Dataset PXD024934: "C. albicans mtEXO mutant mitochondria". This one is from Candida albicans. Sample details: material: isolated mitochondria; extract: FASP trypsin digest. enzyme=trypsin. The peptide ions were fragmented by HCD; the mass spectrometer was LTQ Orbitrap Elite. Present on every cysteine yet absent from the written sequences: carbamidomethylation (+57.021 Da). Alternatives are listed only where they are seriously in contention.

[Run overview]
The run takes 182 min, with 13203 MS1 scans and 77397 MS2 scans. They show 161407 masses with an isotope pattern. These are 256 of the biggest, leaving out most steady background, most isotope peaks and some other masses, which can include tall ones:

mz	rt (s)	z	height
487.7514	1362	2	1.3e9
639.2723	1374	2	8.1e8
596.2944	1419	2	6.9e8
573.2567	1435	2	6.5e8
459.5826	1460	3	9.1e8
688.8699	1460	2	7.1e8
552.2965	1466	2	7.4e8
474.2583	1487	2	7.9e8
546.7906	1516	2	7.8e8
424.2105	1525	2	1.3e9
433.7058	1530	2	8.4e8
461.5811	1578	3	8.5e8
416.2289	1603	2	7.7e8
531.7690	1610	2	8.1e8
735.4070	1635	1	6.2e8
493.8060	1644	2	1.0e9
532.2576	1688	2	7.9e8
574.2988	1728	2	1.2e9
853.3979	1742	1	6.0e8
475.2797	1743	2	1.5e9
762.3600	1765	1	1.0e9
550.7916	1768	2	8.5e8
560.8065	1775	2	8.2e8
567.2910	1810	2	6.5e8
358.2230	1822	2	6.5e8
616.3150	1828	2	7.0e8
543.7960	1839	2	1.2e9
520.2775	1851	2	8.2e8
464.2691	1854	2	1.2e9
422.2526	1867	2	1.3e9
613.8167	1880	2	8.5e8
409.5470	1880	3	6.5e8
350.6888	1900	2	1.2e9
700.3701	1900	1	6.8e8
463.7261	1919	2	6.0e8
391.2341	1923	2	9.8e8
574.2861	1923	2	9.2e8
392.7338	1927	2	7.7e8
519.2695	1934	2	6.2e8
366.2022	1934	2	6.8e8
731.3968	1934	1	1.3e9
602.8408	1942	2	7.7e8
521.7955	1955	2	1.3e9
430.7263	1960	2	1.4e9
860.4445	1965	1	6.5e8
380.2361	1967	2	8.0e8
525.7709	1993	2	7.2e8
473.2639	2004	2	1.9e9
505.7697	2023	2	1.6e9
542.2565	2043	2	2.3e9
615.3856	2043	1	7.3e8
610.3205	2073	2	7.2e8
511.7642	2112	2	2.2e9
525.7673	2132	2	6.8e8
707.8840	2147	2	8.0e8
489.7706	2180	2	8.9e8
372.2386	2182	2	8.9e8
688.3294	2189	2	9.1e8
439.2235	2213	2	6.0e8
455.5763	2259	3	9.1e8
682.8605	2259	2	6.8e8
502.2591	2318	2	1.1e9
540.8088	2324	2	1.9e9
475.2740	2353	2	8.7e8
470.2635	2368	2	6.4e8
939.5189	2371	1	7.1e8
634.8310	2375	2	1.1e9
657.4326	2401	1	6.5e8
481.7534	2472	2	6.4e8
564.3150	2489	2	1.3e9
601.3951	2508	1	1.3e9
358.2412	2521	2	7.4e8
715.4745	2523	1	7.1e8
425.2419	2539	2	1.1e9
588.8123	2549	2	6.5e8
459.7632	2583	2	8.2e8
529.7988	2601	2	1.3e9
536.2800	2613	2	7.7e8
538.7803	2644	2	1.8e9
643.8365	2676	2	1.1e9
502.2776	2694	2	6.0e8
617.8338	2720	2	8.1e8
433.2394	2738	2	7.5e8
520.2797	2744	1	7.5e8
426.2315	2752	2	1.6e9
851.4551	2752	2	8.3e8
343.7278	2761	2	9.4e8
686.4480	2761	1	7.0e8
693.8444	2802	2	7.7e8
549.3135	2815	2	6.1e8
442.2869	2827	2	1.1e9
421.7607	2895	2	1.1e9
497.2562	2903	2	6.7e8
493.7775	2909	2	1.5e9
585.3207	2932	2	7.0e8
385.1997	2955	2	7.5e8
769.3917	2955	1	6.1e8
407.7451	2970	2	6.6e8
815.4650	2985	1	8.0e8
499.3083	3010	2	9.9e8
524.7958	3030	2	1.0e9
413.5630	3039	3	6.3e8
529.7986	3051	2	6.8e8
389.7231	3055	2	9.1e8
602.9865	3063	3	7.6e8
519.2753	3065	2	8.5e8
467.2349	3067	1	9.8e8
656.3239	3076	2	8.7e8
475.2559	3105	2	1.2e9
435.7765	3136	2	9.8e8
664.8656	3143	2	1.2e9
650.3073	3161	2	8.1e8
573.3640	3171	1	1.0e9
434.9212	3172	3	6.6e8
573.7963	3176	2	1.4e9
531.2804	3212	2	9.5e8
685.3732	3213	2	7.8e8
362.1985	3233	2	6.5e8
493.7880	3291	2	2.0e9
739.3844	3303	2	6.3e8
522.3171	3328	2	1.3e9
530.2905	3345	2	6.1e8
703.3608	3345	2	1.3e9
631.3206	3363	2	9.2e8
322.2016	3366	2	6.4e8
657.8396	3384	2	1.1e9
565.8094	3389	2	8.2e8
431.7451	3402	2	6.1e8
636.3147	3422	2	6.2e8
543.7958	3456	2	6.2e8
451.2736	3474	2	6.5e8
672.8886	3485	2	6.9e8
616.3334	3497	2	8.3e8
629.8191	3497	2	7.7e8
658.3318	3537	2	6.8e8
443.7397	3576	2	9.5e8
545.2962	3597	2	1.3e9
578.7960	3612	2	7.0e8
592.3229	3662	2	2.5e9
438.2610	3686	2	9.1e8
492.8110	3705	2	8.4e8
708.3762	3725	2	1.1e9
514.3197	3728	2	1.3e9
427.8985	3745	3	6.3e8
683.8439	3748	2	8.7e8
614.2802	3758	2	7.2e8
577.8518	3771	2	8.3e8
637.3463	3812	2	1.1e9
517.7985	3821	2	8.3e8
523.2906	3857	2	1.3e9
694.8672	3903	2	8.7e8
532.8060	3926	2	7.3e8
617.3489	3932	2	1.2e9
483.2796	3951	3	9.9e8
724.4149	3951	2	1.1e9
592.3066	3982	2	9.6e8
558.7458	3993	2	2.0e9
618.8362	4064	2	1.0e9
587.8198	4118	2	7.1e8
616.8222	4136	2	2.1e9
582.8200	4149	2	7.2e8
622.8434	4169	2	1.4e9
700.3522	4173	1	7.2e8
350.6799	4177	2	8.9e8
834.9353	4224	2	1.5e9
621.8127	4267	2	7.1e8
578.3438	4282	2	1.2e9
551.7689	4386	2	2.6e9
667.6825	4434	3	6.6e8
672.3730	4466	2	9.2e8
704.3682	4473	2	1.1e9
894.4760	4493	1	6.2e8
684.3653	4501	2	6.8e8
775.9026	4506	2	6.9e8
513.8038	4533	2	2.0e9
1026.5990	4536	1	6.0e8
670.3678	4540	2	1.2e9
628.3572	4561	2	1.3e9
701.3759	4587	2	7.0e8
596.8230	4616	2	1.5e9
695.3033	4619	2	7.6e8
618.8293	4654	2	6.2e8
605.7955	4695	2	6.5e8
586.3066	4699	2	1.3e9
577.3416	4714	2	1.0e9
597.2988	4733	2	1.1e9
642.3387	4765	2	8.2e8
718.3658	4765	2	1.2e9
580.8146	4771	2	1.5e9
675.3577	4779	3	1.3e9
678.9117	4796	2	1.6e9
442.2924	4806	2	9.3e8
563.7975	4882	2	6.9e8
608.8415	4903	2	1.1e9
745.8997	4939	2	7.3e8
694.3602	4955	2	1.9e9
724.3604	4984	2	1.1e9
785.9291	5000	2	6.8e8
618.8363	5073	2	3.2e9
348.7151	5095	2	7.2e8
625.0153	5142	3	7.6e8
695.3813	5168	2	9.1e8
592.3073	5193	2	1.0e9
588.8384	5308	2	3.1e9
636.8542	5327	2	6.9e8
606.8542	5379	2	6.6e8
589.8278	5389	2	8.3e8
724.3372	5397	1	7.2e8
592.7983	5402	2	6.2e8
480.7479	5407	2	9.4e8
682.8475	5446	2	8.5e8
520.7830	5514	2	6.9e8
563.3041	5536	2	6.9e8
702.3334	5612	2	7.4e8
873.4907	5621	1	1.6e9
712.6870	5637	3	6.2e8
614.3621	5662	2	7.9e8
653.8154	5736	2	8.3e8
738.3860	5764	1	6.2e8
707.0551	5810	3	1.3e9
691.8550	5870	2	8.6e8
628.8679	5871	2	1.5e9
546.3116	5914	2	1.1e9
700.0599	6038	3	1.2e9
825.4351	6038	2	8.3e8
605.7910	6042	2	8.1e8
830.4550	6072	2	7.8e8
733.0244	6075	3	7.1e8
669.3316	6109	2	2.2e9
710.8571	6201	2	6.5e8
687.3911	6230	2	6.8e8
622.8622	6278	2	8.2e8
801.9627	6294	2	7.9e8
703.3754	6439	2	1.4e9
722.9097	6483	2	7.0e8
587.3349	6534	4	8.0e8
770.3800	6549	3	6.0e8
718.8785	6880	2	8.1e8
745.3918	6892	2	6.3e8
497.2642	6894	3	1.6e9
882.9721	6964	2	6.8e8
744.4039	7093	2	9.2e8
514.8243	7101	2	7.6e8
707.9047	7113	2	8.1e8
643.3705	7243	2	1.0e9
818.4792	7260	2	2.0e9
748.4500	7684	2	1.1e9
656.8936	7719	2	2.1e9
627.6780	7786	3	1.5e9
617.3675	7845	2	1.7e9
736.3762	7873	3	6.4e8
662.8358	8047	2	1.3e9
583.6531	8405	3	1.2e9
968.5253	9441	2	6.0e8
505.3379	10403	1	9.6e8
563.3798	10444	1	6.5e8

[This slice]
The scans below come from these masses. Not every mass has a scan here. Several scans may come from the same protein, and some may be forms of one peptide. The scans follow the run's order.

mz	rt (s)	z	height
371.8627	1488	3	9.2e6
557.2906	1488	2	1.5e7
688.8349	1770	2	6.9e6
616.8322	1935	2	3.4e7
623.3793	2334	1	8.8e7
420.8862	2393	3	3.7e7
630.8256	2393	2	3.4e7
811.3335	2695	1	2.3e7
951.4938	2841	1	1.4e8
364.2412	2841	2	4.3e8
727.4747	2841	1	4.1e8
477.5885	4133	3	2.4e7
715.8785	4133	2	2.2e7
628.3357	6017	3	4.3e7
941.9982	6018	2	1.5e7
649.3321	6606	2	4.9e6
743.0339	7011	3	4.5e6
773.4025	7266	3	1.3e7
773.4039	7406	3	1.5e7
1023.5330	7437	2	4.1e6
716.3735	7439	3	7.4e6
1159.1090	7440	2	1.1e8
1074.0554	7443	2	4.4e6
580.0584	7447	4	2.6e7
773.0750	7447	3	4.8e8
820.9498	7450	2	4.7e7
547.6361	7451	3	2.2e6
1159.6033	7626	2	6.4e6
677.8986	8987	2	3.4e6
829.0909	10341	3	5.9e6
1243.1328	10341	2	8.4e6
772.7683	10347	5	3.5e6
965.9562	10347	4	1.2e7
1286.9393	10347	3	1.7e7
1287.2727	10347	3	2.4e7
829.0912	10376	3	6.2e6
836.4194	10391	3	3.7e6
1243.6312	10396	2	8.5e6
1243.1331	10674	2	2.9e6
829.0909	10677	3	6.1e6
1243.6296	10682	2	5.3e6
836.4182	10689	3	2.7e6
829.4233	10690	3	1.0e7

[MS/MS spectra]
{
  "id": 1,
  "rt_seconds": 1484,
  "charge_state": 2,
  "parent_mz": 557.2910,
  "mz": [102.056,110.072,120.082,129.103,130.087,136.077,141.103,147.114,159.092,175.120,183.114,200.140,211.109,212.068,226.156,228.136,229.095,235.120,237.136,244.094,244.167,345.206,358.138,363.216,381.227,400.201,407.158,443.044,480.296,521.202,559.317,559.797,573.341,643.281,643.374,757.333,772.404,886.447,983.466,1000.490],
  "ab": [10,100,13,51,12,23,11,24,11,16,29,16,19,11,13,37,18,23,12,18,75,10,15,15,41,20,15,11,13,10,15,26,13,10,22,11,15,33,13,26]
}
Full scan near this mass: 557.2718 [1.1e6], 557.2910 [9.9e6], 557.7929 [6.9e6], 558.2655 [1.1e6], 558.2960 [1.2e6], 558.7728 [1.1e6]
Peptide: INNEYVHPK
ID confidence: 99%
Other contenders: none close
Ion assignments:
147.11 y1
244.17 y2
381.23 y3
480.30 y4
772.40 y6
886.45 y7
1000.49 y8
228.14 b2
129.10 y1-H2O
130.09 y1-NH3
226.16 y2-H2O
363.22 y3-H2O
983.47 y8-NH3
211.11 b2-NH3
200.14 a2
229.10 int NN
235.12 int HP
237.14 int VH
244.09 int NE
358.14 int NNE
400.20 int YVH
407.16 int NEY
521.20 int NNEY
102.06 immonium E
110.07 immonium H
136.08 immonium Y

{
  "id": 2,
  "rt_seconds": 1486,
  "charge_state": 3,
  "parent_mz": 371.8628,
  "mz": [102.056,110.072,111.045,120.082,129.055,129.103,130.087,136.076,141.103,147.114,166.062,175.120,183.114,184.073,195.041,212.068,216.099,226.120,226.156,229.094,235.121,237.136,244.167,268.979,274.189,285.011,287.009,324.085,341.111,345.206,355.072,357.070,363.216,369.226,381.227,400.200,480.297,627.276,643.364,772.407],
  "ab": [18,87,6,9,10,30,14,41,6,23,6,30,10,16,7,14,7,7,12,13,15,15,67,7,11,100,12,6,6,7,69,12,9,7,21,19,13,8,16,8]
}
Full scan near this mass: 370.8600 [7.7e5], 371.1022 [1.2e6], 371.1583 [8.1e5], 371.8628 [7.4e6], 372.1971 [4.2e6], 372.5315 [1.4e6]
Same neutral mass as scan 1, in a different charge state and at about the same time. The peaks in common include that scan's y1, y2, y3, y4 and y6.
Peptide: INNEYVHPK
ID confidence: 99%
Other contenders: none close
Ion assignments:
147.11 y1
244.17 y2
381.23 y3
480.30 y4
643.36 y5
772.41 y6
129.10 y1-H2O
130.09 y1-NH3
226.16 y2-H2O
363.22 y3-H2O
400.20 int YVH
102.06 immonium E
110.07 immonium H
136.08 immonium Y

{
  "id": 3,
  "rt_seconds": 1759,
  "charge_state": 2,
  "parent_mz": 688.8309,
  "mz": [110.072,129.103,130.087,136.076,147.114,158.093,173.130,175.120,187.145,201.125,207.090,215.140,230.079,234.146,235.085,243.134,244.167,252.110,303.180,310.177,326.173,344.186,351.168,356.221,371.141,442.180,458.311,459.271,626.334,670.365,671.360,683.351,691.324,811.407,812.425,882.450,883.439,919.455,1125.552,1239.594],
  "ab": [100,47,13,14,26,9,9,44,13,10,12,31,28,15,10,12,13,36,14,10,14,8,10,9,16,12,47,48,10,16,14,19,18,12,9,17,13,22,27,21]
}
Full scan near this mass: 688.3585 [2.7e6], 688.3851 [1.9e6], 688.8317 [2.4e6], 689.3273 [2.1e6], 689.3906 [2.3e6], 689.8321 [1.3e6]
Peptide: HNGWAQGPPEQR
ID confidence: 99%
Other contenders: none close
Ion assignments:
175.12 y1
303.18 y2
626.33 y5
683.35 y6
811.41 y7
882.45 y8
1125.55 y10
1239.59 y11
252.11 b2
158.09 y1-NH3
235.09 b2-NH3
110.07 immonium H

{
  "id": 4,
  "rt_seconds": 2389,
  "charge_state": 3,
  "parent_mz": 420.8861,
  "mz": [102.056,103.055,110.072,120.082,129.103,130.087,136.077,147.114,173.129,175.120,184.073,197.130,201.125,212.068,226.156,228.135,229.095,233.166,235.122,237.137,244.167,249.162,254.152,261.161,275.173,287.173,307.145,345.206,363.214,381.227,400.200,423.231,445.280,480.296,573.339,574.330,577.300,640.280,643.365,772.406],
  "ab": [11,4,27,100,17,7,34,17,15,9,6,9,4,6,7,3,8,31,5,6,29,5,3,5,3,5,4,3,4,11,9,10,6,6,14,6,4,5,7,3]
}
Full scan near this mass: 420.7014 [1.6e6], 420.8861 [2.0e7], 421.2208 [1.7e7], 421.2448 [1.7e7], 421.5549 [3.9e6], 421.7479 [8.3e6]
Compared with scan 1, this peptide measures about 147.07 Da heavier. The peaks in common include scan 1's y1, y2, y3, y4 and y6.
Peptide: FINNEYVHPK
ID confidence: 99%
Other contenders: none close
Ion assignments:
147.11 y1
244.17 y2
381.23 y3
480.30 y4
643.37 y5
772.41 y6
261.16 b2
129.10 y1-H2O
130.09 y1-NH3
226.16 y2-H2O
363.21 y3-H2O
233.17 a2
228.14 int IN
229.10 int NN
235.12 int HP
237.14 int VH
400.20 int YVH
102.06 immonium E
110.07 immonium H
120.08 immonium F
136.08 immonium Y

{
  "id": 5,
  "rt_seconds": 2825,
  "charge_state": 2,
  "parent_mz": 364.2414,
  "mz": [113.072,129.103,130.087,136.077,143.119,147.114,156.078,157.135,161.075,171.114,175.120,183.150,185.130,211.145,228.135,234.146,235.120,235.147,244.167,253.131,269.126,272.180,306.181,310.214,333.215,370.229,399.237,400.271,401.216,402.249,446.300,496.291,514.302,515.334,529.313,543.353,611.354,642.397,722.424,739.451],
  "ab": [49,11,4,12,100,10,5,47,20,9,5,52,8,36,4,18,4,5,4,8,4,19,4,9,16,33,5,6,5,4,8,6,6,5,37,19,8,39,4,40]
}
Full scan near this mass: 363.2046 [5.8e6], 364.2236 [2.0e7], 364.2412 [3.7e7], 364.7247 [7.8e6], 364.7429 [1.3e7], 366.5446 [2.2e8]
Peptide: ALPLVSK
ID confidence: 99%
Other contenders: none close
Ion assignments:
147.11 y1
234.15 y2
333.22 y3
446.30 y4
543.35 y5
272.18 y5²⁺
185.13 b2
129.10 y1-H2O
130.09 y1-NH3
157.14 a2
310.21 int PLV

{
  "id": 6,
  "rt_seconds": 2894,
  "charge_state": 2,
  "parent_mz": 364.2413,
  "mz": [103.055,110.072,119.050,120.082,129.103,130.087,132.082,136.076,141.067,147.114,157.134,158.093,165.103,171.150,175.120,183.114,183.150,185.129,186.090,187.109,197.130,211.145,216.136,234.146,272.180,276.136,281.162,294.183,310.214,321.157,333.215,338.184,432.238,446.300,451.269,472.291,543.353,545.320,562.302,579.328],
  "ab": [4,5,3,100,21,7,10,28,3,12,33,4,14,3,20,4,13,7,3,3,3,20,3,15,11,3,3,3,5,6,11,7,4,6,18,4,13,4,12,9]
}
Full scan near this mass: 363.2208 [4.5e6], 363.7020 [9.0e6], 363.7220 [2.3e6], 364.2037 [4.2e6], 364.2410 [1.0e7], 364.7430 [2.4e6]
Same precursor as scan 5. Shared peaks include that scan's b2, y1, y2, y3, y4, y5 and y5²⁺.
Peptide: ALPLVSK
ID confidence: 99%
Other contenders: none close
Ion assignments:
147.11 y1
234.15 y2
333.22 y3
446.30 y4
543.35 y5
272.18 y5²⁺
185.13 b2
129.10 y1-H2O
130.09 y1-NH3
216.14 y2-H2O
157.13 a2
310.21 int PLV

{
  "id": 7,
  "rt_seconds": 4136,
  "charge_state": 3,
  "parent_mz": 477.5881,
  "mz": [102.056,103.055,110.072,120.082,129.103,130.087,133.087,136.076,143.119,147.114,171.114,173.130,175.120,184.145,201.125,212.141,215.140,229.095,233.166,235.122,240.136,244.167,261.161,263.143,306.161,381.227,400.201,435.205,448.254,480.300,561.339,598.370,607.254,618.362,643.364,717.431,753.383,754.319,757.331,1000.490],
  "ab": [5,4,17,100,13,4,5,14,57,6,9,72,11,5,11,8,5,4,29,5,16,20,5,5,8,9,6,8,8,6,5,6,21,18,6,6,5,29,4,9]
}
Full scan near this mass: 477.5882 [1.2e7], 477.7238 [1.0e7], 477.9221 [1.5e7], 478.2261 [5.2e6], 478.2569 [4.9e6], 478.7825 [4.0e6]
Compared with scan 4, this peptide measures about 170.11 Da heavier. Recurring here: that scan's y1, y2, y3, y4 and y5.
Peptide: GLFINNEYVHPK
ID confidence: 98%
Other contenders: none close
Ion assignments:
147.11 y1
244.17 y2
381.23 y3
480.30 y4
643.36 y5
1000.49 y8
171.11 b2
129.10 y1-H2O
130.09 y1-NH3
143.12 a2
229.10 int NN
233.17 int LF-CO
235.12 int HP
261.16 int LF
263.14 int YV
400.20 int YVH
102.06 immonium E
110.07 immonium H
120.08 immonium F
136.08 immonium Y

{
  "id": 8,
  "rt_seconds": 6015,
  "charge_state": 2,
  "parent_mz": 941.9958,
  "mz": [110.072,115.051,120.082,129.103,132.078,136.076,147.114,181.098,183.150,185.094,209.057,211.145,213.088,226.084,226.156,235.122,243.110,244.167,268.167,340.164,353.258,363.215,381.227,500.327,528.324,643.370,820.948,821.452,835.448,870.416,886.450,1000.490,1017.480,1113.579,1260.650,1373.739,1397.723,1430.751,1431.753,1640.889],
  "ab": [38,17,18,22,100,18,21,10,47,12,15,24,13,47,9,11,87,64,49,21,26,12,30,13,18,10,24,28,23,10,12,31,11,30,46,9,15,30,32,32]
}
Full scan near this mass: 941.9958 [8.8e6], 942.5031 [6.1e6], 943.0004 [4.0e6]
Against scan 7, this peptide measures about 452.23 Da heavier. Recurring here: that scan's y1, y2, y3 and y8.
Peptide: NQPLGLFINNEYVHPK
ID confidence: 99%
Other contenders: none close
Ion assignments:
147.11 y1
244.17 y2
381.23 y3
886.45 y7
1000.49 y8
1113.58 y9
1260.65 y10
1373.74 y11
1430.75 y12
1640.89 y14
820.95 y14²⁺
243.11 b2
340.16 b3
129.10 y1-H2O
226.16 y2-H2O
363.22 y3-H2O
226.08 b2-NH3
183.15 int PL-CO
211.15 int PL
235.12 int HP
268.17 int PLG
528.32 int PLGLF
110.07 immonium H
120.08 immonium F
136.08 immonium Y
821.45 y14²⁺ M+1
1431.75 y12 M+1

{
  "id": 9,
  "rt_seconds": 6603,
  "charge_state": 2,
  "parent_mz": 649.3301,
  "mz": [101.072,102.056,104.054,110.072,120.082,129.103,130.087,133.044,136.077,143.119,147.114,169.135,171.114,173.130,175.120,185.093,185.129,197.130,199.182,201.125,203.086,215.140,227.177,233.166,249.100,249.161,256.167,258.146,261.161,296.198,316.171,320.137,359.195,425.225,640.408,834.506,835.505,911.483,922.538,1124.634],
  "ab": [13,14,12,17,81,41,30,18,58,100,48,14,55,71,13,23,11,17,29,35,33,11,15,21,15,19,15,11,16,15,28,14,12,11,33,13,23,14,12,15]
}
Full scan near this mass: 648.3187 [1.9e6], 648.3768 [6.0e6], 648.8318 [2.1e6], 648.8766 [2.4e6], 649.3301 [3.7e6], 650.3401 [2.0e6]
Peptide: unknown

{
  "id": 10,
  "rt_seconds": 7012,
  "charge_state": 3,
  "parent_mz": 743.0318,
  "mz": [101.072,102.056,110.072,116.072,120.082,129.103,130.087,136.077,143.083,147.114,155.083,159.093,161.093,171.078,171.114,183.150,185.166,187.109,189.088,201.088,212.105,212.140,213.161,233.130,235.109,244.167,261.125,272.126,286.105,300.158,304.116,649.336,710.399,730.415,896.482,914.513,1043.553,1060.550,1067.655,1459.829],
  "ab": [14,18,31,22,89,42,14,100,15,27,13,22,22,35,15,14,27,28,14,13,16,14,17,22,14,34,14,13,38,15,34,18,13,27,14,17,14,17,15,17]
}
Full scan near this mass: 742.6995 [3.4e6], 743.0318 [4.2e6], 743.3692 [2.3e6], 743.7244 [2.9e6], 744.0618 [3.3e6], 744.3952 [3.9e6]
Peptide: none found

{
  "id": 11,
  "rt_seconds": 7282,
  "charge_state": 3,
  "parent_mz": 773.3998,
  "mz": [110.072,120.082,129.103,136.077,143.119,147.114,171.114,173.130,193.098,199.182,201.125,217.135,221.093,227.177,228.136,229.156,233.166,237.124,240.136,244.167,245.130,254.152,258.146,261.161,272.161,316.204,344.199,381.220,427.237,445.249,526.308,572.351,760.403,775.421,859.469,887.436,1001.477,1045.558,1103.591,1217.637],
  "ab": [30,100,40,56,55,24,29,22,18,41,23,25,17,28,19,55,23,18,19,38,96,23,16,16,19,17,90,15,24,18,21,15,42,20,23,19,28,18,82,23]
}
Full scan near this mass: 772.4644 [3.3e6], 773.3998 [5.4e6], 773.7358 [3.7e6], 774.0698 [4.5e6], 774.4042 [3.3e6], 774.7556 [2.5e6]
Compared with scan 7, the neutral mass is about 887.44 Da heavier. Shared peaks include scan 7's b2, y1 and y2.
Peptide: GITYNQPLGLFINN[Deamidated]EYVHPK
ID confidence: 80%
Other contenders: none close
Ion assignments:
147.11 y1
244.17 y2
887.44 y7
1001.48 y8
171.11 b2
272.16 b3
129.10 y1-H2O
254.15 b3-H2O
143.12 a2
110.07 immonium H
120.08 immonium F
136.08 immonium Y

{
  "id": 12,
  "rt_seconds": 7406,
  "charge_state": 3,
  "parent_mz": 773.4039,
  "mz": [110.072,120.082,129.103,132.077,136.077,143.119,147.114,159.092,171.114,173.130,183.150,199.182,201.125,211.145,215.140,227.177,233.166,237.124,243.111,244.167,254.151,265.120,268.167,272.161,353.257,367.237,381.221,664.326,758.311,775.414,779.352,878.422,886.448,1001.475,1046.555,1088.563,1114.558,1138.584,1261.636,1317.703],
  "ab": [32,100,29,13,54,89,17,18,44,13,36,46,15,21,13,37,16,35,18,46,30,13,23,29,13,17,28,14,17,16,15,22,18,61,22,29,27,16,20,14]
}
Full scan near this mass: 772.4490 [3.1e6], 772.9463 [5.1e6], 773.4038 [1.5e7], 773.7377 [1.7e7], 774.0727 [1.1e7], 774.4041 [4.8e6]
Relative to scan 8, the neutral mass is about 435.21 Da heavier. The peaks in common include that scan's y1, y2 and y7.
Peptide: GITYNQPLGLFIN[Deamidated]NEYVHPK
ID confidence: 85%
Other contenders: none close
Ion assignments:
147.11 y1
244.17 y2
886.45 y7
1001.48 y8
1114.56 y9
1261.64 y10
171.11 b2
272.16 b3
129.10 y1-H2O
254.15 b3-H2O
143.12 a2
183.15 int PL-CO
211.15 int PL
215.14 int IT
237.12 int TY-CO
243.11 int NQ
265.12 int TY
268.17 int PLG
110.07 immonium H
120.08 immonium F
136.08 immonium Y

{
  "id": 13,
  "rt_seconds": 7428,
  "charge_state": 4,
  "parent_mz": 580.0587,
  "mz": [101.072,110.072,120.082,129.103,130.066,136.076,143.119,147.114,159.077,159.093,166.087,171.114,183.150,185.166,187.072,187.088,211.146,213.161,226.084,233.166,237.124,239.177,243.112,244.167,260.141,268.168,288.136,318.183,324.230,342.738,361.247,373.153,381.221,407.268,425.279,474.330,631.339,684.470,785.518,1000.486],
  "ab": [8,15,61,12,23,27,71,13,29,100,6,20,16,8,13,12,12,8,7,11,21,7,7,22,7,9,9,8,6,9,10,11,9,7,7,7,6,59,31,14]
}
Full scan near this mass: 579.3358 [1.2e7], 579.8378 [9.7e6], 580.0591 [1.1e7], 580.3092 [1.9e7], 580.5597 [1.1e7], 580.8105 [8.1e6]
Against scan 12, the neutral mass is about 0.98 Da lighter. The peaks in common include that scan's b2, y1 and y2. Moved by the same mass: that scan's y8 to 1000.49.
Peptide: GITYNQPLGLFINNEYVHPK
ID confidence: 90%
Other contenders: none close
Ion assignments:
147.11 y1
244.17 y2
1000.49 y8
171.11 b2
129.10 y1-H2O
143.12 a2
268.17 int PLG
318.18 int GLF
101.07 immonium Q
110.07 immonium H
120.08 immonium F
136.08 immonium Y
Probably mixed in: DAWTPILTLK [z=2] - b2 187.07, y3 361.25, b3 373.15, y4 474.33, y6 684.47, y7 785.52

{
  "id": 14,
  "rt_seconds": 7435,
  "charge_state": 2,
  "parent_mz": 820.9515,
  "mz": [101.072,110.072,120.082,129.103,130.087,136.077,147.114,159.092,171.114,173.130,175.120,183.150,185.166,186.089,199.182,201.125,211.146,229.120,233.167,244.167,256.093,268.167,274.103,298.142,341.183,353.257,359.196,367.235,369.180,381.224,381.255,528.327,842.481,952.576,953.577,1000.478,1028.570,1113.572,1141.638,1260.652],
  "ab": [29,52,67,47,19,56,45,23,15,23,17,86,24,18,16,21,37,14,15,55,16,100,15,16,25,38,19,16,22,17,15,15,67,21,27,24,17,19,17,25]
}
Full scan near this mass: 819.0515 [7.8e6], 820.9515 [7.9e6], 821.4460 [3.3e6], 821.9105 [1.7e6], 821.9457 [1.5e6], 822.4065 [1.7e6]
Relative to scan 7, the neutral mass is about 210.15 Da heavier. Shared peaks include that scan's y1, y2, y3 and y8. Moved by the same mass: that scan's b2 to 381.26 (b4 here).
Peptide: PLGLFINNEYVHPK
ID confidence: 99%
Other contenders: none close
Ion assignments:
147.11 y1
244.17 y2
381.22 y3
1000.48 y8
1113.57 y9
211.15 b2
268.17 b3
381.26 b4
528.33 b5
1260.65 b11
129.10 y1-H2O
130.09 y1-NH3
183.15 a2
353.26 a4
171.11 int LG
110.07 immonium H
120.08 immonium F
136.08 immonium Y

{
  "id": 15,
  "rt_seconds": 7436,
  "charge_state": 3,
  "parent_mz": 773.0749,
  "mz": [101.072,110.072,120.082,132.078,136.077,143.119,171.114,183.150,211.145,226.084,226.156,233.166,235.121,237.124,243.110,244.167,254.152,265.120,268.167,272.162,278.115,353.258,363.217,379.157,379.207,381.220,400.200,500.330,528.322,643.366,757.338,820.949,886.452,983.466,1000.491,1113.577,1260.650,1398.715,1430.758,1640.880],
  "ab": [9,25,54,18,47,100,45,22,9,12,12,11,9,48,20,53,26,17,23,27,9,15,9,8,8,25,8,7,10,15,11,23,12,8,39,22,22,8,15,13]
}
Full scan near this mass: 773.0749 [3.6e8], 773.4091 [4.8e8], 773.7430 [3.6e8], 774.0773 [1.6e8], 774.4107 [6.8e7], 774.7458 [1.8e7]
Same neutral mass as scan 13, at another charge and at about the same time. Recurring here: that scan's b2, y2 and y8.
Peptide: GITYNQPLGLFINNEYVHPK
ID confidence: 99%
Other contenders: none close
Ion assignments:
244.17 y2
381.22 y3
643.37 y5
886.45 y7
1000.49 y8
1113.58 y9
1260.65 y10
1430.76 y12
1640.88 y14
820.95 y14²⁺
171.11 b2
272.16 b3
226.16 y2-H2O
363.22 y3-H2O
983.47 y8-NH3
254.15 b3-H2O
143.12 a2
183.15 int PL-CO
211.15 int PL
235.12 int HP
237.12 int TY-CO
243.11 int NQ
265.12 int TY
268.17 int PLG
278.12 int YN
400.20 int YVH
528.32 int PLGLF
101.07 immonium Q
110.07 immonium H
120.08 immonium F
136.08 immonium Y

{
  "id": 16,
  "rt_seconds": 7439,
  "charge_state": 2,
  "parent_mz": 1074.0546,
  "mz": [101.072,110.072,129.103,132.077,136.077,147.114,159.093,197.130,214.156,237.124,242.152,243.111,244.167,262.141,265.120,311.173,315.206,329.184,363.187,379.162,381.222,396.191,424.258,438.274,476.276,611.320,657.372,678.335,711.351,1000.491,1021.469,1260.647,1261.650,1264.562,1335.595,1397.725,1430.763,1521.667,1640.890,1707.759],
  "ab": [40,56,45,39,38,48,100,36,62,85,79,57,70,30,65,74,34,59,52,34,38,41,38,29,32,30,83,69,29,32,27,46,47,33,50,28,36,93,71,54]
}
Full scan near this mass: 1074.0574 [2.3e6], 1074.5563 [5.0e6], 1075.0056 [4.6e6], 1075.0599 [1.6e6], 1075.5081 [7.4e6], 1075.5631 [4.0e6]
Compared with scan 15, this peptide measures about 170.11 Da lighter. Recurring here: that scan's y2, y8, y10, y12 and y14.
Peptide: TYNQPLGLFINNEYVHPK
ID confidence: 99%
Other contenders: none close
Ion assignments:
147.11 y1
244.17 y2
1000.49 y8
1260.65 y10
1430.76 y12
1640.89 y14
265.12 b2
379.16 b3
129.10 y1-H2O
237.12 a2
101.07 immonium Q
110.07 immonium H
136.08 immonium Y
1261.65 y10 M+1

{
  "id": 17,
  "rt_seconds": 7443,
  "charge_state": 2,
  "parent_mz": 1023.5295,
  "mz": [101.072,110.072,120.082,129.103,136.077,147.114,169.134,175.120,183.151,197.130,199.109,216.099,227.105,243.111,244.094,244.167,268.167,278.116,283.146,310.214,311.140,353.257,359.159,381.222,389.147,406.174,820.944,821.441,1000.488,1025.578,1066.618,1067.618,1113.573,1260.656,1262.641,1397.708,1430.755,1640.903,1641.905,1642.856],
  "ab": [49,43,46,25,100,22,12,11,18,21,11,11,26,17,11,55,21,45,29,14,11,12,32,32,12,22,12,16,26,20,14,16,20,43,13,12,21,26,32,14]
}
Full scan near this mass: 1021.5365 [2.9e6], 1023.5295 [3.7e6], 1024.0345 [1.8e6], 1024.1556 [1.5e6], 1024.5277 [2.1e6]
Relative to scan 16, the neutral mass is about 101.05 Da lighter. Recurring here: that scan's y1, y2, y8, y10, y12 and y14. Shifted by that mass: scan 16's b3 to 278.12 (b2 here).
Peptide: YNQPLGLFINNEYVHPK
ID confidence: 99%
Other contenders: none close
Ion assignments:
147.11 y1
244.17 y2
381.22 y3
1000.49 y8
1113.57 y9
1260.66 y10
1430.76 y12
1640.90 y14
820.94 y14²⁺
278.12 b2
406.17 b3
129.10 y1-H2O
389.15 b3-NH3
216.10 int NE-CO
243.11 int NQ
244.09 int NE
268.17 int PLG
101.07 immonium Q
110.07 immonium H
120.08 immonium F
136.08 immonium Y
821.44 y14²⁺ M+1
1641.91 y14 M+1

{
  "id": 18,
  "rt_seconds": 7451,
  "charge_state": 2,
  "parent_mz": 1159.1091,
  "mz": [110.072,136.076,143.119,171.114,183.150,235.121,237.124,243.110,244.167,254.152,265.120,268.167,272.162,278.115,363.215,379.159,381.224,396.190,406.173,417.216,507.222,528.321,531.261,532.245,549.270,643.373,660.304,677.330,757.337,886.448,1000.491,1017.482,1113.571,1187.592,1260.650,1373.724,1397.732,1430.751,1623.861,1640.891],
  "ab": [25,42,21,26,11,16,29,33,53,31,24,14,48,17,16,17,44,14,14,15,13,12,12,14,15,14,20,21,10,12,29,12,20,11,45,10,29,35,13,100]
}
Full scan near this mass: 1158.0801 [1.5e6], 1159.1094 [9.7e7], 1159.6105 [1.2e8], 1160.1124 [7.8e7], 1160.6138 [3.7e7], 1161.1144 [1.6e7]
The same neutral mass as scan 15, at another charge and at about the same time. Recurring here: scan 15's y2, y3, y7, y8, y9, y10, y12 and y14.
Peptide: GITYNQPLGLFINNEYVHPK
ID confidence: 99%
Other contenders: none close
Ion assignments:
244.17 y2
381.22 y3
886.45 y7
1000.49 y8
1113.57 y9
1260.65 y10
1373.72 y11
1430.75 y12
1640.89 y14
171.11 b2
272.16 b3
549.27 b5
677.33 b6
363.22 y3-H2O
1623.86 y14-NH3
254.15 b3-H2O
417.22 b4-H2O
531.26 b5-H2O
532.25 b5-NH3
660.30 b6-NH3
143.12 a2
235.12 int HP
237.12 int TY-CO
243.11 int NQ
265.12 int TY
268.17 int PLG
278.12 int YN
406.17 int YNQ
507.22 int TYNQ
528.32 int PLGLF
110.07 immonium H
136.08 immonium Y

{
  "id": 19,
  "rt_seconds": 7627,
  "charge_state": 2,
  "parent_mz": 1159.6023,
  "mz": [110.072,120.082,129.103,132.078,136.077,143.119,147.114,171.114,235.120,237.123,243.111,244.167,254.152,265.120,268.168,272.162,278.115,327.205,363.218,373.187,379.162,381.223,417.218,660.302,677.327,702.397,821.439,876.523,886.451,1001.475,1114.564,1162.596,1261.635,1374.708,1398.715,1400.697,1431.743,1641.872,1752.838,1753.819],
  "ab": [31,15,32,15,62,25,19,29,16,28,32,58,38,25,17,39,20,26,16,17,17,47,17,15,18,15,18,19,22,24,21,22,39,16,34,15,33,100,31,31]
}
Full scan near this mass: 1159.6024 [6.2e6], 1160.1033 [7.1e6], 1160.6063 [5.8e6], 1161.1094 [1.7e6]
Same neutral mass as scan 12, in a different charge state, but 4 min later. Recurring here: that scan's b2, b3, y1, y2, y7, y8, y9 and y10.
Peptide: GITYNQPLGLFIN[Deamidated]NEYVHPK
ID confidence: 95%
Other contenders: none close
Ion assignments:
147.11 y1
244.17 y2
381.22 y3
886.45 y7
1001.48 y8
1114.56 y9
1261.64 y10
1374.71 y11
1431.74 y12
1641.87 y14
821.44 y14²⁺
171.11 b2
272.16 b3
677.33 b6
129.10 y1-H2O
363.22 y3-H2O
254.15 b3-H2O
417.22 b4-H2O
660.30 b6-NH3
143.12 a2
235.12 int HP
237.12 int TY-CO
243.11 int NQ
265.12 int TY
268.17 int PLG
278.12 int YN
379.16 int TYN
110.07 immonium H
120.08 immonium F
136.08 immonium Y

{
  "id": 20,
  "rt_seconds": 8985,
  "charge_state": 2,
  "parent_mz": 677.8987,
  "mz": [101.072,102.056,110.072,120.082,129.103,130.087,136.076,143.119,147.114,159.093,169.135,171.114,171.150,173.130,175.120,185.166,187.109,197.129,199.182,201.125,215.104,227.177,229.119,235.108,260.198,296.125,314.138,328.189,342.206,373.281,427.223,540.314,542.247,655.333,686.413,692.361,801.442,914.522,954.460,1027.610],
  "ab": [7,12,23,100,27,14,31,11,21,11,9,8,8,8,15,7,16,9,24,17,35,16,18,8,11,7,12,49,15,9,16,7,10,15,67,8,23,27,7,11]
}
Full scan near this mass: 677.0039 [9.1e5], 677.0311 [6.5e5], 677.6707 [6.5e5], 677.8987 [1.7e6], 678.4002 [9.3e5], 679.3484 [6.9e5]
Peptide: VDLLLDPSELLK
ID confidence: 99%
Other contenders: none close
Ion assignments:
147.11 y1
260.20 y2
373.28 y3
686.41 y6
801.44 y7
914.52 y8
1027.61 y9
215.10 b2
328.19 b3
129.10 y1-H2O
130.09 y1-NH3
187.11 a2
296.13 int PSE-H2O
314.14 int PSE
342.21 int DLL
427.22 int PSEL
102.06 immonium E

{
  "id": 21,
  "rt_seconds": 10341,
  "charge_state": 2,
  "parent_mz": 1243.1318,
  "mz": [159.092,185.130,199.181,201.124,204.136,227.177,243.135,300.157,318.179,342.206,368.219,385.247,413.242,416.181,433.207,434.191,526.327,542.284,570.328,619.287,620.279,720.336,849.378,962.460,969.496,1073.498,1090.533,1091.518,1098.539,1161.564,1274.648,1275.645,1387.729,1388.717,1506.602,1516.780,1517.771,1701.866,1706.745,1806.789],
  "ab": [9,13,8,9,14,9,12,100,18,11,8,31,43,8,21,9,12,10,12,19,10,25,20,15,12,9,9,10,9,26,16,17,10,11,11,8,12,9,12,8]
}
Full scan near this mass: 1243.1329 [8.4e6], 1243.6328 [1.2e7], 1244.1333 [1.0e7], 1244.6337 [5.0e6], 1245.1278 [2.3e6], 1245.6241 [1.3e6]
Peptide: LADLIEENAELLAQIETWDNGK
ID confidence: 99%
Other contenders: none close
Ion assignments:
204.14 y2
318.18 y3
433.21 y4
619.29 y5
720.34 y6
849.38 y7
962.46 y8
1090.53 y9
1161.56 y10
1274.65 y11
1387.73 y12
1516.78 y13
1701.87 y15
185.13 b2
300.16 b3
413.24 b4
526.33 b5
969.50 b9
1098.54 b10
416.18 y4-NH3
1073.50 y9-NH3
385.25 a4
199.18 int LI-CO
227.18 int LI
243.14 int IE
342.21 int DLI
159.09 immonium W
1275.65 y11 M+1
1517.77 y13 M+1

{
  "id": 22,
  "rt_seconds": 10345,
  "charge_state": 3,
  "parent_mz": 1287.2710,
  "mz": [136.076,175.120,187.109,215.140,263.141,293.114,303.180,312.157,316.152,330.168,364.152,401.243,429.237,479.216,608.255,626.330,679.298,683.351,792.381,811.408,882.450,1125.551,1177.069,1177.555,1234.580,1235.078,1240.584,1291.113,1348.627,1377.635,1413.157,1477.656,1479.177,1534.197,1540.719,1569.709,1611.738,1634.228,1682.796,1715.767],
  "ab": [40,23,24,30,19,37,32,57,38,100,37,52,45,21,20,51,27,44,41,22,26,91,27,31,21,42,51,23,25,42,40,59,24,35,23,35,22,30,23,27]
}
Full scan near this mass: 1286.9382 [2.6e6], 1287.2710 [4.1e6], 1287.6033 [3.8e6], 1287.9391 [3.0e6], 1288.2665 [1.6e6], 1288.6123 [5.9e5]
Peptide: ITDVYEALEEDIDTAVEAAQAAYHN[Deamidated]GWAQGPPEQR via the M+1 peak
ID confidence: 90%
Other contenders: none close
Ion assignments:
175.12 y1
303.18 y2
626.33 y5
683.35 y6
811.41 y7
882.45 y8
1125.55 y10
1240.58 y11
1377.64 y12
1540.72 y13
1611.74 y14
1682.80 y15
1177.07 y22²⁺
1234.58 y23²⁺
1291.11 y24²⁺
1348.63 y25²⁺
1413.16 y26²⁺
1477.66 y27²⁺
1534.20 y28²⁺
1715.77 y31²⁺
215.14 b2
330.17 b3
429.24 b4
792.38 b7
312.16 b3-H2O
401.24 a4
263.14 int VY
293.11 int YE
316.15 int TDV
364.15 int YEA
479.22 int TDVY
136.08 immonium Y
1235.08 y23²⁺ M+1

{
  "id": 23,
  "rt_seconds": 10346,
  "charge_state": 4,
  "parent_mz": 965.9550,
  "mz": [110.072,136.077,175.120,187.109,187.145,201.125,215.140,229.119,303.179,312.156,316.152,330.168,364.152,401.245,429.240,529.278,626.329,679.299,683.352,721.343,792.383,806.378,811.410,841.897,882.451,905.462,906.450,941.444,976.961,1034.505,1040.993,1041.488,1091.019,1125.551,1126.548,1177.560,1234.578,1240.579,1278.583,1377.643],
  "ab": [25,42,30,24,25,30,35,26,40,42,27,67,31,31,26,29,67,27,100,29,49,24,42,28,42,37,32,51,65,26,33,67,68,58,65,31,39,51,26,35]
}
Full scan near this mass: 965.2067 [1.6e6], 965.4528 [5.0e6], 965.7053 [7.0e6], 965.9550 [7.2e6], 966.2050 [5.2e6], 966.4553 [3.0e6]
Peptide: ITDVYEALEEDIDTAVEAAQAAYHN[Deamidated]GWAQGPPEQR via the M+2 peak
ID confidence: 90%
Other contenders: none close
Ion assignments:
175.12 y1
303.18 y2
529.28 y4
626.33 y5
683.35 y6
811.41 y7
882.45 y8
1125.55 y10
1240.58 y11
1377.64 y12
806.38 y14²⁺
841.90 y15²⁺
941.44 y17²⁺
976.96 y18²⁺
1041.49 y19²⁺
1091.02 y20²⁺
1126.55 y21²⁺
1234.58 y23²⁺
215.14 b2
330.17 b3
429.24 b4
721.34 b6
792.38 b7
905.46 b8
1034.51 b9
1278.58 b11
312.16 b3-H2O
187.15 a2
401.25 a4
201.13 int DI-CO
229.12 int DI
316.15 int TDV
364.15 int YEA
110.07 immonium H
136.08 immonium Y

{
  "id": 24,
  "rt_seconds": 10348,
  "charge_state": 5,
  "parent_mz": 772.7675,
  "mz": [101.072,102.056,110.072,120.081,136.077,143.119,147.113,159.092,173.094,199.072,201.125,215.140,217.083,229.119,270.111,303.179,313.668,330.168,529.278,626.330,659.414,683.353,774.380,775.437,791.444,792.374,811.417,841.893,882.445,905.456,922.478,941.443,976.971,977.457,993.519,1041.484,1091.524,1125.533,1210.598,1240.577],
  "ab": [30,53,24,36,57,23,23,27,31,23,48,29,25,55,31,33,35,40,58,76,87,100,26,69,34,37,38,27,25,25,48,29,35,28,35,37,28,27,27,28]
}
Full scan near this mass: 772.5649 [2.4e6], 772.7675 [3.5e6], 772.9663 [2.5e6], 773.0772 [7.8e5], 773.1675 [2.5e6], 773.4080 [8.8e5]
Peptide: ITDVYEALEEDIDTAVEAAQAAYHN[Deamidated]GWAQGPPEQR via the M+1 peak
ID confidence: 90%
Other contenders: none close
Ion assignments:
303.18 y2
529.28 y4
626.33 y5
313.67 y5²⁺
683.35 y6
811.42 y7
882.45 y8
1240.58 y11
841.89 y15²⁺
941.44 y17²⁺
976.97 y18²⁺
1041.48 y19²⁺
215.14 b2
330.17 b3
792.37 b7
905.46 b8
774.38 b7-H2O
173.09 int TA
199.07 int TD-H2O
201.13 int DI-CO
217.08 int TD
229.12 int DI
101.07 immonium Q
102.06 immonium E
110.07 immonium H
136.08 immonium Y
159.09 immonium W

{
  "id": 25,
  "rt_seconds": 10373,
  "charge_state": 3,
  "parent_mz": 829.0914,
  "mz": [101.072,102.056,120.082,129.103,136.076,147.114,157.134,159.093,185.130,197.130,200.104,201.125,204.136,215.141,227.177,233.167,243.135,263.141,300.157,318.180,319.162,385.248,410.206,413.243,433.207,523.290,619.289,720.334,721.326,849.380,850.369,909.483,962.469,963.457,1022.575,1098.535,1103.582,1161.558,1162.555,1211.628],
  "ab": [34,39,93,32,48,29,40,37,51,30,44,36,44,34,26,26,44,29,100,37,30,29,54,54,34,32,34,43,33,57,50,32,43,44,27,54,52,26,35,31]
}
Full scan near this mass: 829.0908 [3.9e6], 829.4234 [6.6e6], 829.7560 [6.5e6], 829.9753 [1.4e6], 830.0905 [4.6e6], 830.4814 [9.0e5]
Same neutral mass as scan 21, at another charge. Recurring here: scan 21's y2, y3, y4, y5, y6, y7, y8 and y10.
Peptide: LADLIEENAELLAQIETWDNGK
ID confidence: 99%
Other contenders: none close
Ion assignments:
147.11 y1
204.14 y2
318.18 y3
433.21 y4
619.29 y5
720.33 y6
849.38 y7
962.47 y8
1161.56 y10
185.13 b2
300.16 b3
413.24 b4
1098.54 b10
1211.63 b11
129.10 y1-H2O
157.13 a2
385.25 a4
200.10 int AQ
215.14 int IE-CO
227.18 int LI
243.14 int IE
101.07 immonium Q
102.06 immonium E
159.09 immonium W
1162.56 y10 M+1

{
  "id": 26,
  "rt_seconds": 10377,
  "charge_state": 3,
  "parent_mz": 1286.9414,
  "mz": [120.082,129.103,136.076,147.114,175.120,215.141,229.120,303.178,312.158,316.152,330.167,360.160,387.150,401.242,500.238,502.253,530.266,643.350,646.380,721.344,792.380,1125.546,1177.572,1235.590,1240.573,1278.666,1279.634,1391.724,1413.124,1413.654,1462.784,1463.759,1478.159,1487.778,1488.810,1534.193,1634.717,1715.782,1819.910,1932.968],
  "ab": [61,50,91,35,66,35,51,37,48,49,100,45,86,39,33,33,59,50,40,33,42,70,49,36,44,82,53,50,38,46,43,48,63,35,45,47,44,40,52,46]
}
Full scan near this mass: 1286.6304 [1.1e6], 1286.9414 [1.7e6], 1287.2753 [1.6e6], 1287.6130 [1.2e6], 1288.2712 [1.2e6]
Compared with scan 3, the neutral mass is about 2482.16 Da heavier. The peaks in common include scan 3's y1, y2 and y10.
Peptide: ITDVYEALEEDIDTAVEAAQAAYHN[Deamidated]GWAQGPPEQR
ID confidence: 90%
Other contenders: none close
Ion assignments:
175.12 y1
303.18 y2
1125.55 y10
1240.57 y11
1715.78 y31²⁺
215.14 b2
330.17 b3
721.34 b6
792.38 b7
312.16 b3-H2O
316.15 int TDV
136.08 immonium Y

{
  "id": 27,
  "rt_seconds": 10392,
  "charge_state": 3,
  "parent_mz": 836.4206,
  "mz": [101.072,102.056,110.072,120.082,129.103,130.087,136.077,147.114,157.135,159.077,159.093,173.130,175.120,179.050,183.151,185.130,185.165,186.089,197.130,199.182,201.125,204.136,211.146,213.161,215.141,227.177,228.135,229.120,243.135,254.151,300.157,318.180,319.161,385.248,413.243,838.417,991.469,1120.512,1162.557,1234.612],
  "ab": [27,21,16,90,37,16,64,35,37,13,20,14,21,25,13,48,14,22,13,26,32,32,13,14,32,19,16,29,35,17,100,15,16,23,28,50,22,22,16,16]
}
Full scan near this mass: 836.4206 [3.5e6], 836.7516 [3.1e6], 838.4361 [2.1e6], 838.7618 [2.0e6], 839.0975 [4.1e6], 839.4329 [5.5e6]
Peptide: LADLIEENAELLAQIETWDNGK, carrying a sodium ion in place of a proton (+21.982 Da) at an undetermined site
ID confidence: 40%
Other contenders: none close
Ion assignments:
147.11 y1
204.14 y2
318.18 y3
991.47 y17²⁺
185.13 b2
300.16 b3
413.24 b4
1120.51 b10
129.10 y1-H2O
130.09 y1-NH3
157.14 a2
385.25 a4
101.07 immonium Q
102.06 immonium E
159.09 immonium W

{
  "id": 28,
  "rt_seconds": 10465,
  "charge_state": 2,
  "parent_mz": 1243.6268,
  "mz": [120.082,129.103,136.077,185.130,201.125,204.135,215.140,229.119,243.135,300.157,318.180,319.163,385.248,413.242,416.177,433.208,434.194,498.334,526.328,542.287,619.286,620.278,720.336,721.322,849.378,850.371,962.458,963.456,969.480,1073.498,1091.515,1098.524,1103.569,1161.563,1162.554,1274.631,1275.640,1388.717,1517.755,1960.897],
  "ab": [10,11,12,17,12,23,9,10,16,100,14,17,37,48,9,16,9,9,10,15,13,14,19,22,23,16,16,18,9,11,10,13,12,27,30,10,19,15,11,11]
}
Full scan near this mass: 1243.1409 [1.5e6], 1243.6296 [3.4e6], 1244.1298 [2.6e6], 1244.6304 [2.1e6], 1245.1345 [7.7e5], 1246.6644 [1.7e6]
Against scan 25, the neutral mass is about 0.99 Da heavier. Shared peaks include that scan's b2, b3, b4, b10 and y2. Moved by the same mass: that scan's y3 to 319.16, y4 to 434.19, y5 to 620.28, y6 to 721.32, y7 to 850.37.
Peptide: LADLIEENAELLAQIETWDN[Deamidated]GK
ID confidence: 60%
Other contenders: LADLIEENAELLAQ[Deamidated]IETWDNGK (confidence 35%)
These differ only in where the modification sits.
Ion assignments for the leading candidate:
204.14 y2
319.16 y3
434.19 y4
620.28 y5
721.32 y6
850.37 y7
963.46 y8
1091.52 y9
1162.55 y10
1275.64 y11
1388.72 y12
1517.76 y13
1960.90 y17
185.13 b2
300.16 b3
413.24 b4
526.33 b5
969.48 b9
1098.52 b10
129.10 y1-H2O
416.18 y4-H2O
1073.50 y9-H2O
385.25 a4
498.33 a5
201.13 int DL-CO
215.14 int IE-CO
229.12 int DL
243.14 int IE

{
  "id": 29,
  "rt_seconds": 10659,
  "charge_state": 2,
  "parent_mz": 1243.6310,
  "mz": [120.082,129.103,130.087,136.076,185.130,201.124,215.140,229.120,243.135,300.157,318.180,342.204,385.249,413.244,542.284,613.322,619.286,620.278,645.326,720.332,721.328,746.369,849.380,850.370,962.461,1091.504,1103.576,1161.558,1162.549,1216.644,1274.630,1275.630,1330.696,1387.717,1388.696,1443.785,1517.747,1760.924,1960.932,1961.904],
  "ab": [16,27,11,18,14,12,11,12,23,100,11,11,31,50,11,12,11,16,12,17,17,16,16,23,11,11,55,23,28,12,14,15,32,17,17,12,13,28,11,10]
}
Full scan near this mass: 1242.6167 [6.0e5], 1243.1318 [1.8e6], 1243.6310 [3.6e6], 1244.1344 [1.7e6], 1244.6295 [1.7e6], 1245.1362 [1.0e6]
Compared with scan 25, the neutral mass is about 1.00 Da heavier. Shared peaks include scan 25's b2, b3, b4, y3, y5, y6, y7 and y8. Shifted by that mass: that scan's y10 to 1162.55.
Peptide: LADLIEENAELLAQ[Deamidated]IETWDNGK
ID confidence: 90%
Other contenders: none close
Ion assignments:
318.18 y3
619.29 y5
720.33 y6
849.38 y7
962.46 y8
1091.50 y9
1162.55 y10
1275.63 y11
1388.70 y12
1517.75 y13
1960.93 y17
185.13 b2
300.16 b3
413.24 b4
129.10 y1-H2O
130.09 y1-NH3
385.25 a4
201.12 int DL-CO
215.14 int IE-CO
229.12 int DL
243.14 int IE
342.20 int DLI

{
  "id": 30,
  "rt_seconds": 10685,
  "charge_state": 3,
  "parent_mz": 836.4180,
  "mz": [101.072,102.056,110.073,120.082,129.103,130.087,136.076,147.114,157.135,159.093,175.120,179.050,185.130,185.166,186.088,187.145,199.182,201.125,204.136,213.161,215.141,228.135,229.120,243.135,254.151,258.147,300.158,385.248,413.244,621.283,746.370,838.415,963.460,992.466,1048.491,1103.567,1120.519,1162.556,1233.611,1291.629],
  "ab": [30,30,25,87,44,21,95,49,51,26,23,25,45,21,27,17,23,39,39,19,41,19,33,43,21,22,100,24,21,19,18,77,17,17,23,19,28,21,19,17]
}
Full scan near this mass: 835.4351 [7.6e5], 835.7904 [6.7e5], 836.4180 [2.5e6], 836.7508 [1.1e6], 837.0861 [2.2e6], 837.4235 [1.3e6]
Peptide: LADLIEENAELLAQIETWDNGK plus a sodium ion in place of a proton (+21.982 Da), site not determined
ID confidence: 40%
Other contenders: none close
Ion assignments:
147.11 y1
204.14 y2
185.13 b2
300.16 b3
413.24 b4
1120.52 b10
1233.61 b11
129.10 y1-H2O
130.09 y1-NH3
157.14 a2
385.25 a4
101.07 immonium Q
102.06 immonium E
159.09 immonium W

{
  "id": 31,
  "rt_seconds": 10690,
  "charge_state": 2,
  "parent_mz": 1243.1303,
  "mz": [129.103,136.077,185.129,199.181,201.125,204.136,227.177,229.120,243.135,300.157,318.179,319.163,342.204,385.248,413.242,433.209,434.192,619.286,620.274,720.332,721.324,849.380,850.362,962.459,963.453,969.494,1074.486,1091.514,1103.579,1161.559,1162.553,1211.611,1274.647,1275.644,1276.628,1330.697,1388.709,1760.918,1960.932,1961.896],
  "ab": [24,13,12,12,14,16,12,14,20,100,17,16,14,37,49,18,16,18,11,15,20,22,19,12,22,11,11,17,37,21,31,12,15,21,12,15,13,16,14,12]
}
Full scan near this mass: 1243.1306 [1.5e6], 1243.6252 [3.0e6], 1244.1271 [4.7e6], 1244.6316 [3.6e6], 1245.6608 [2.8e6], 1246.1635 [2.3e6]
Same precursor as scan 21, but 6 min later. Shared peaks include that scan's y3, y4, y5, y6, y7, y8, y10 and y11.
Peptide: LADLIEENAELLAQIETWDNGK
ID confidence: 99%
Other contenders: none close
Ion assignments:
204.14 y2
318.18 y3
433.21 y4
619.29 y5
720.33 y6
849.38 y7
962.46 y8
1161.56 y10
1274.65 y11
185.13 b2
300.16 b3
413.24 b4
969.49 b9
1211.61 b11
129.10 y1-H2O
385.25 a4
199.18 int LI-CO
201.13 int DL-CO
227.18 int LI
229.12 int DL
243.14 int IE
342.20 int DLI
1275.64 y11 M+1

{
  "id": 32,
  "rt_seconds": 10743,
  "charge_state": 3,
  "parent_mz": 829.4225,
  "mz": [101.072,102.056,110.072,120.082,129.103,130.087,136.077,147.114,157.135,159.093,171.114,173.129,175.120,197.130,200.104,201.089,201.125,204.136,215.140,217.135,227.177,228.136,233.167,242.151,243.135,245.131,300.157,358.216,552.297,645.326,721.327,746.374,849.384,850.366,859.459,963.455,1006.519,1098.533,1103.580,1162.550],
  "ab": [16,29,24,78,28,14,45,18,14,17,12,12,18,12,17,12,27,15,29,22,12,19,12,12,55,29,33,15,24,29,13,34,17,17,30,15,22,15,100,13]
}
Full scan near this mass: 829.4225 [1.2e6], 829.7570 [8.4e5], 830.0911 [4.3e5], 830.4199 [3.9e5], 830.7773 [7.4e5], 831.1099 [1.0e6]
Relative to scan 25, the neutral mass is about 0.99 Da heavier. Recurring here: scan 25's b3, b10, y1 and y2. Moved by the same mass: scan 25's y6 to 721.33, y7 to 850.37, y8 to 963.46, y10 to 1162.55.
Peptide: LADLIEENAELLAQIETWDN[Deamidated]GK
ID confidence: 85%
Other contenders: none close
Ion assignments:
147.11 y1
204.14 y2
721.33 y6
850.37 y7
963.46 y8
1162.55 y10
300.16 b3
1098.53 b10
129.10 y1-H2O
130.09 y1-NH3
157.14 a2
101.07 immonium Q
102.06 immonium E
159.09 immonium W

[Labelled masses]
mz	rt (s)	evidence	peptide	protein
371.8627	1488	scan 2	INNEYVHPK	ALD5
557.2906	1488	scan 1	INNEYVHPK	ALD5
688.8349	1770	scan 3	HNGWAQGPPEQR	ALD5
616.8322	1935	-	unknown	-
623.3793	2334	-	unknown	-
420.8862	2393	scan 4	FINNEYVHPK	ALD5
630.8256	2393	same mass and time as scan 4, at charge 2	FINNEYVHPK	ALD5
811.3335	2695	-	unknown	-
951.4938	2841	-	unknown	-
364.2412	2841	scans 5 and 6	ALPLVSK	ALD5
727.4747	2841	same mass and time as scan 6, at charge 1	ALPLVSK	ALD5
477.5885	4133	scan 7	GLFINNEYVHPK	ALD5
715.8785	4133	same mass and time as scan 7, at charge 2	GLFINNEYVHPK	ALD5
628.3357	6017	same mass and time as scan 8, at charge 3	NQPLGLFINNEYVHPK	ALD5
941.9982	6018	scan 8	NQPLGLFINNEYVHPK	ALD5
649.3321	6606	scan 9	unknown	-
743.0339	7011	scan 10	unknown	-
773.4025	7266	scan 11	GITYNQPLGLFINN[Deamidated]EYVHPK (uncertain)	ALD5, if the peptide is right
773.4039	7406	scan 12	GITYNQPLGLFIN[Deamidated]NEYVHPK	ALD5
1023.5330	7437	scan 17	YNQPLGLFINNEYVHPK	ALD5
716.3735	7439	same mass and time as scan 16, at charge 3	TYNQPLGLFINNEYVHPK	ALD5
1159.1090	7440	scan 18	GITYNQPLGLFINNEYVHPK	ALD5
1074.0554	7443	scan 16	TYNQPLGLFINNEYVHPK	ALD5
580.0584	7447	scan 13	GITYNQPLGLFINNEYVHPK	ALD5
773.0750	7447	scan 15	GITYNQPLGLFINNEYVHPK	ALD5
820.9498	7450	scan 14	PLGLFINNEYVHPK	ALD5
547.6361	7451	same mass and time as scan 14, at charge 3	PLGLFINNEYVHPK	ALD5
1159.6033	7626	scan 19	GITYNQPLGLFIN[Deamidated]NEYVHPK	ALD5
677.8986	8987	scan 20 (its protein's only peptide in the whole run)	VDLLLDPSELLK	Cleavage and polyadenylation specificity factor subunit 2 (A0A1D8PJN1) (rests on one peptide)
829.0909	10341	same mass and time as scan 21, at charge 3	LADLIEENAELLAQIETWDNGK	ALD5
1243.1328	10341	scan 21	LADLIEENAELLAQIETWDNGK	ALD5
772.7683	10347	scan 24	ITDVYEALEEDIDTAVEAAQAAYHN[Deamidated]GWAQGPPEQR via the M+1 peak	ALD5
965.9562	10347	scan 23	ITDVYEALEEDIDTAVEAAQAAYHN[Deamidated]GWAQGPPEQR via the M+2 peak	ALD5
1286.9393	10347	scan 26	ITDVYEALEEDIDTAVEAAQAAYHN[Deamidated]GWAQGPPEQR	ALD5
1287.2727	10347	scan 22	ITDVYEALEEDIDTAVEAAQAAYHN[Deamidated]GWAQGPPEQR via the M+1 peak	ALD5
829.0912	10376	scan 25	LADLIEENAELLAQIETWDNGK	ALD5
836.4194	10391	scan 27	LADLIEENAELLAQIETWDNGK + a sodium ion in place of a proton (+21.982 Da) (site open) (only a guess)	ALD5, if the peptide is right
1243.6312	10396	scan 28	LADLIEENAELLAQIETWDN[Deamidated]GK (site uncertain)	ALD5
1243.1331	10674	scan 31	LADLIEENAELLAQIETWDNGK	ALD5
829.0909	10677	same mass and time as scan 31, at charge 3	LADLIEENAELLAQIETWDNGK	ALD5
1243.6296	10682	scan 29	LADLIEENAELLAQ[Deamidated]IETWDNGK	ALD5
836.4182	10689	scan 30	LADLIEENAELLAQIETWDNGK plus a sodium ion in place of a proton (+21.982 Da), site not determined (only a guess)	ALD5, if the peptide is right
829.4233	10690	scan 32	LADLIEENAELLAQIETWDN[Deamidated]GK	ALD5

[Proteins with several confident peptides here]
- Scans 1, 2, 3, 4, 5, 6, 7, 8, 12, 13, 14, 15, 16, 17, 18, 19, 21, 22, 23, 24, 25, 26, 28, 29, 31 and 32: 12 peptides of Aldehyde dehydrogenase (NAD(P)(+)) (ALD5, A0A1D8PGT5). These scans cover residues 5-11, 17-36, 52-86 and 93-114 of its 499 residues. Scans 11, 27 and 30 may belong here too.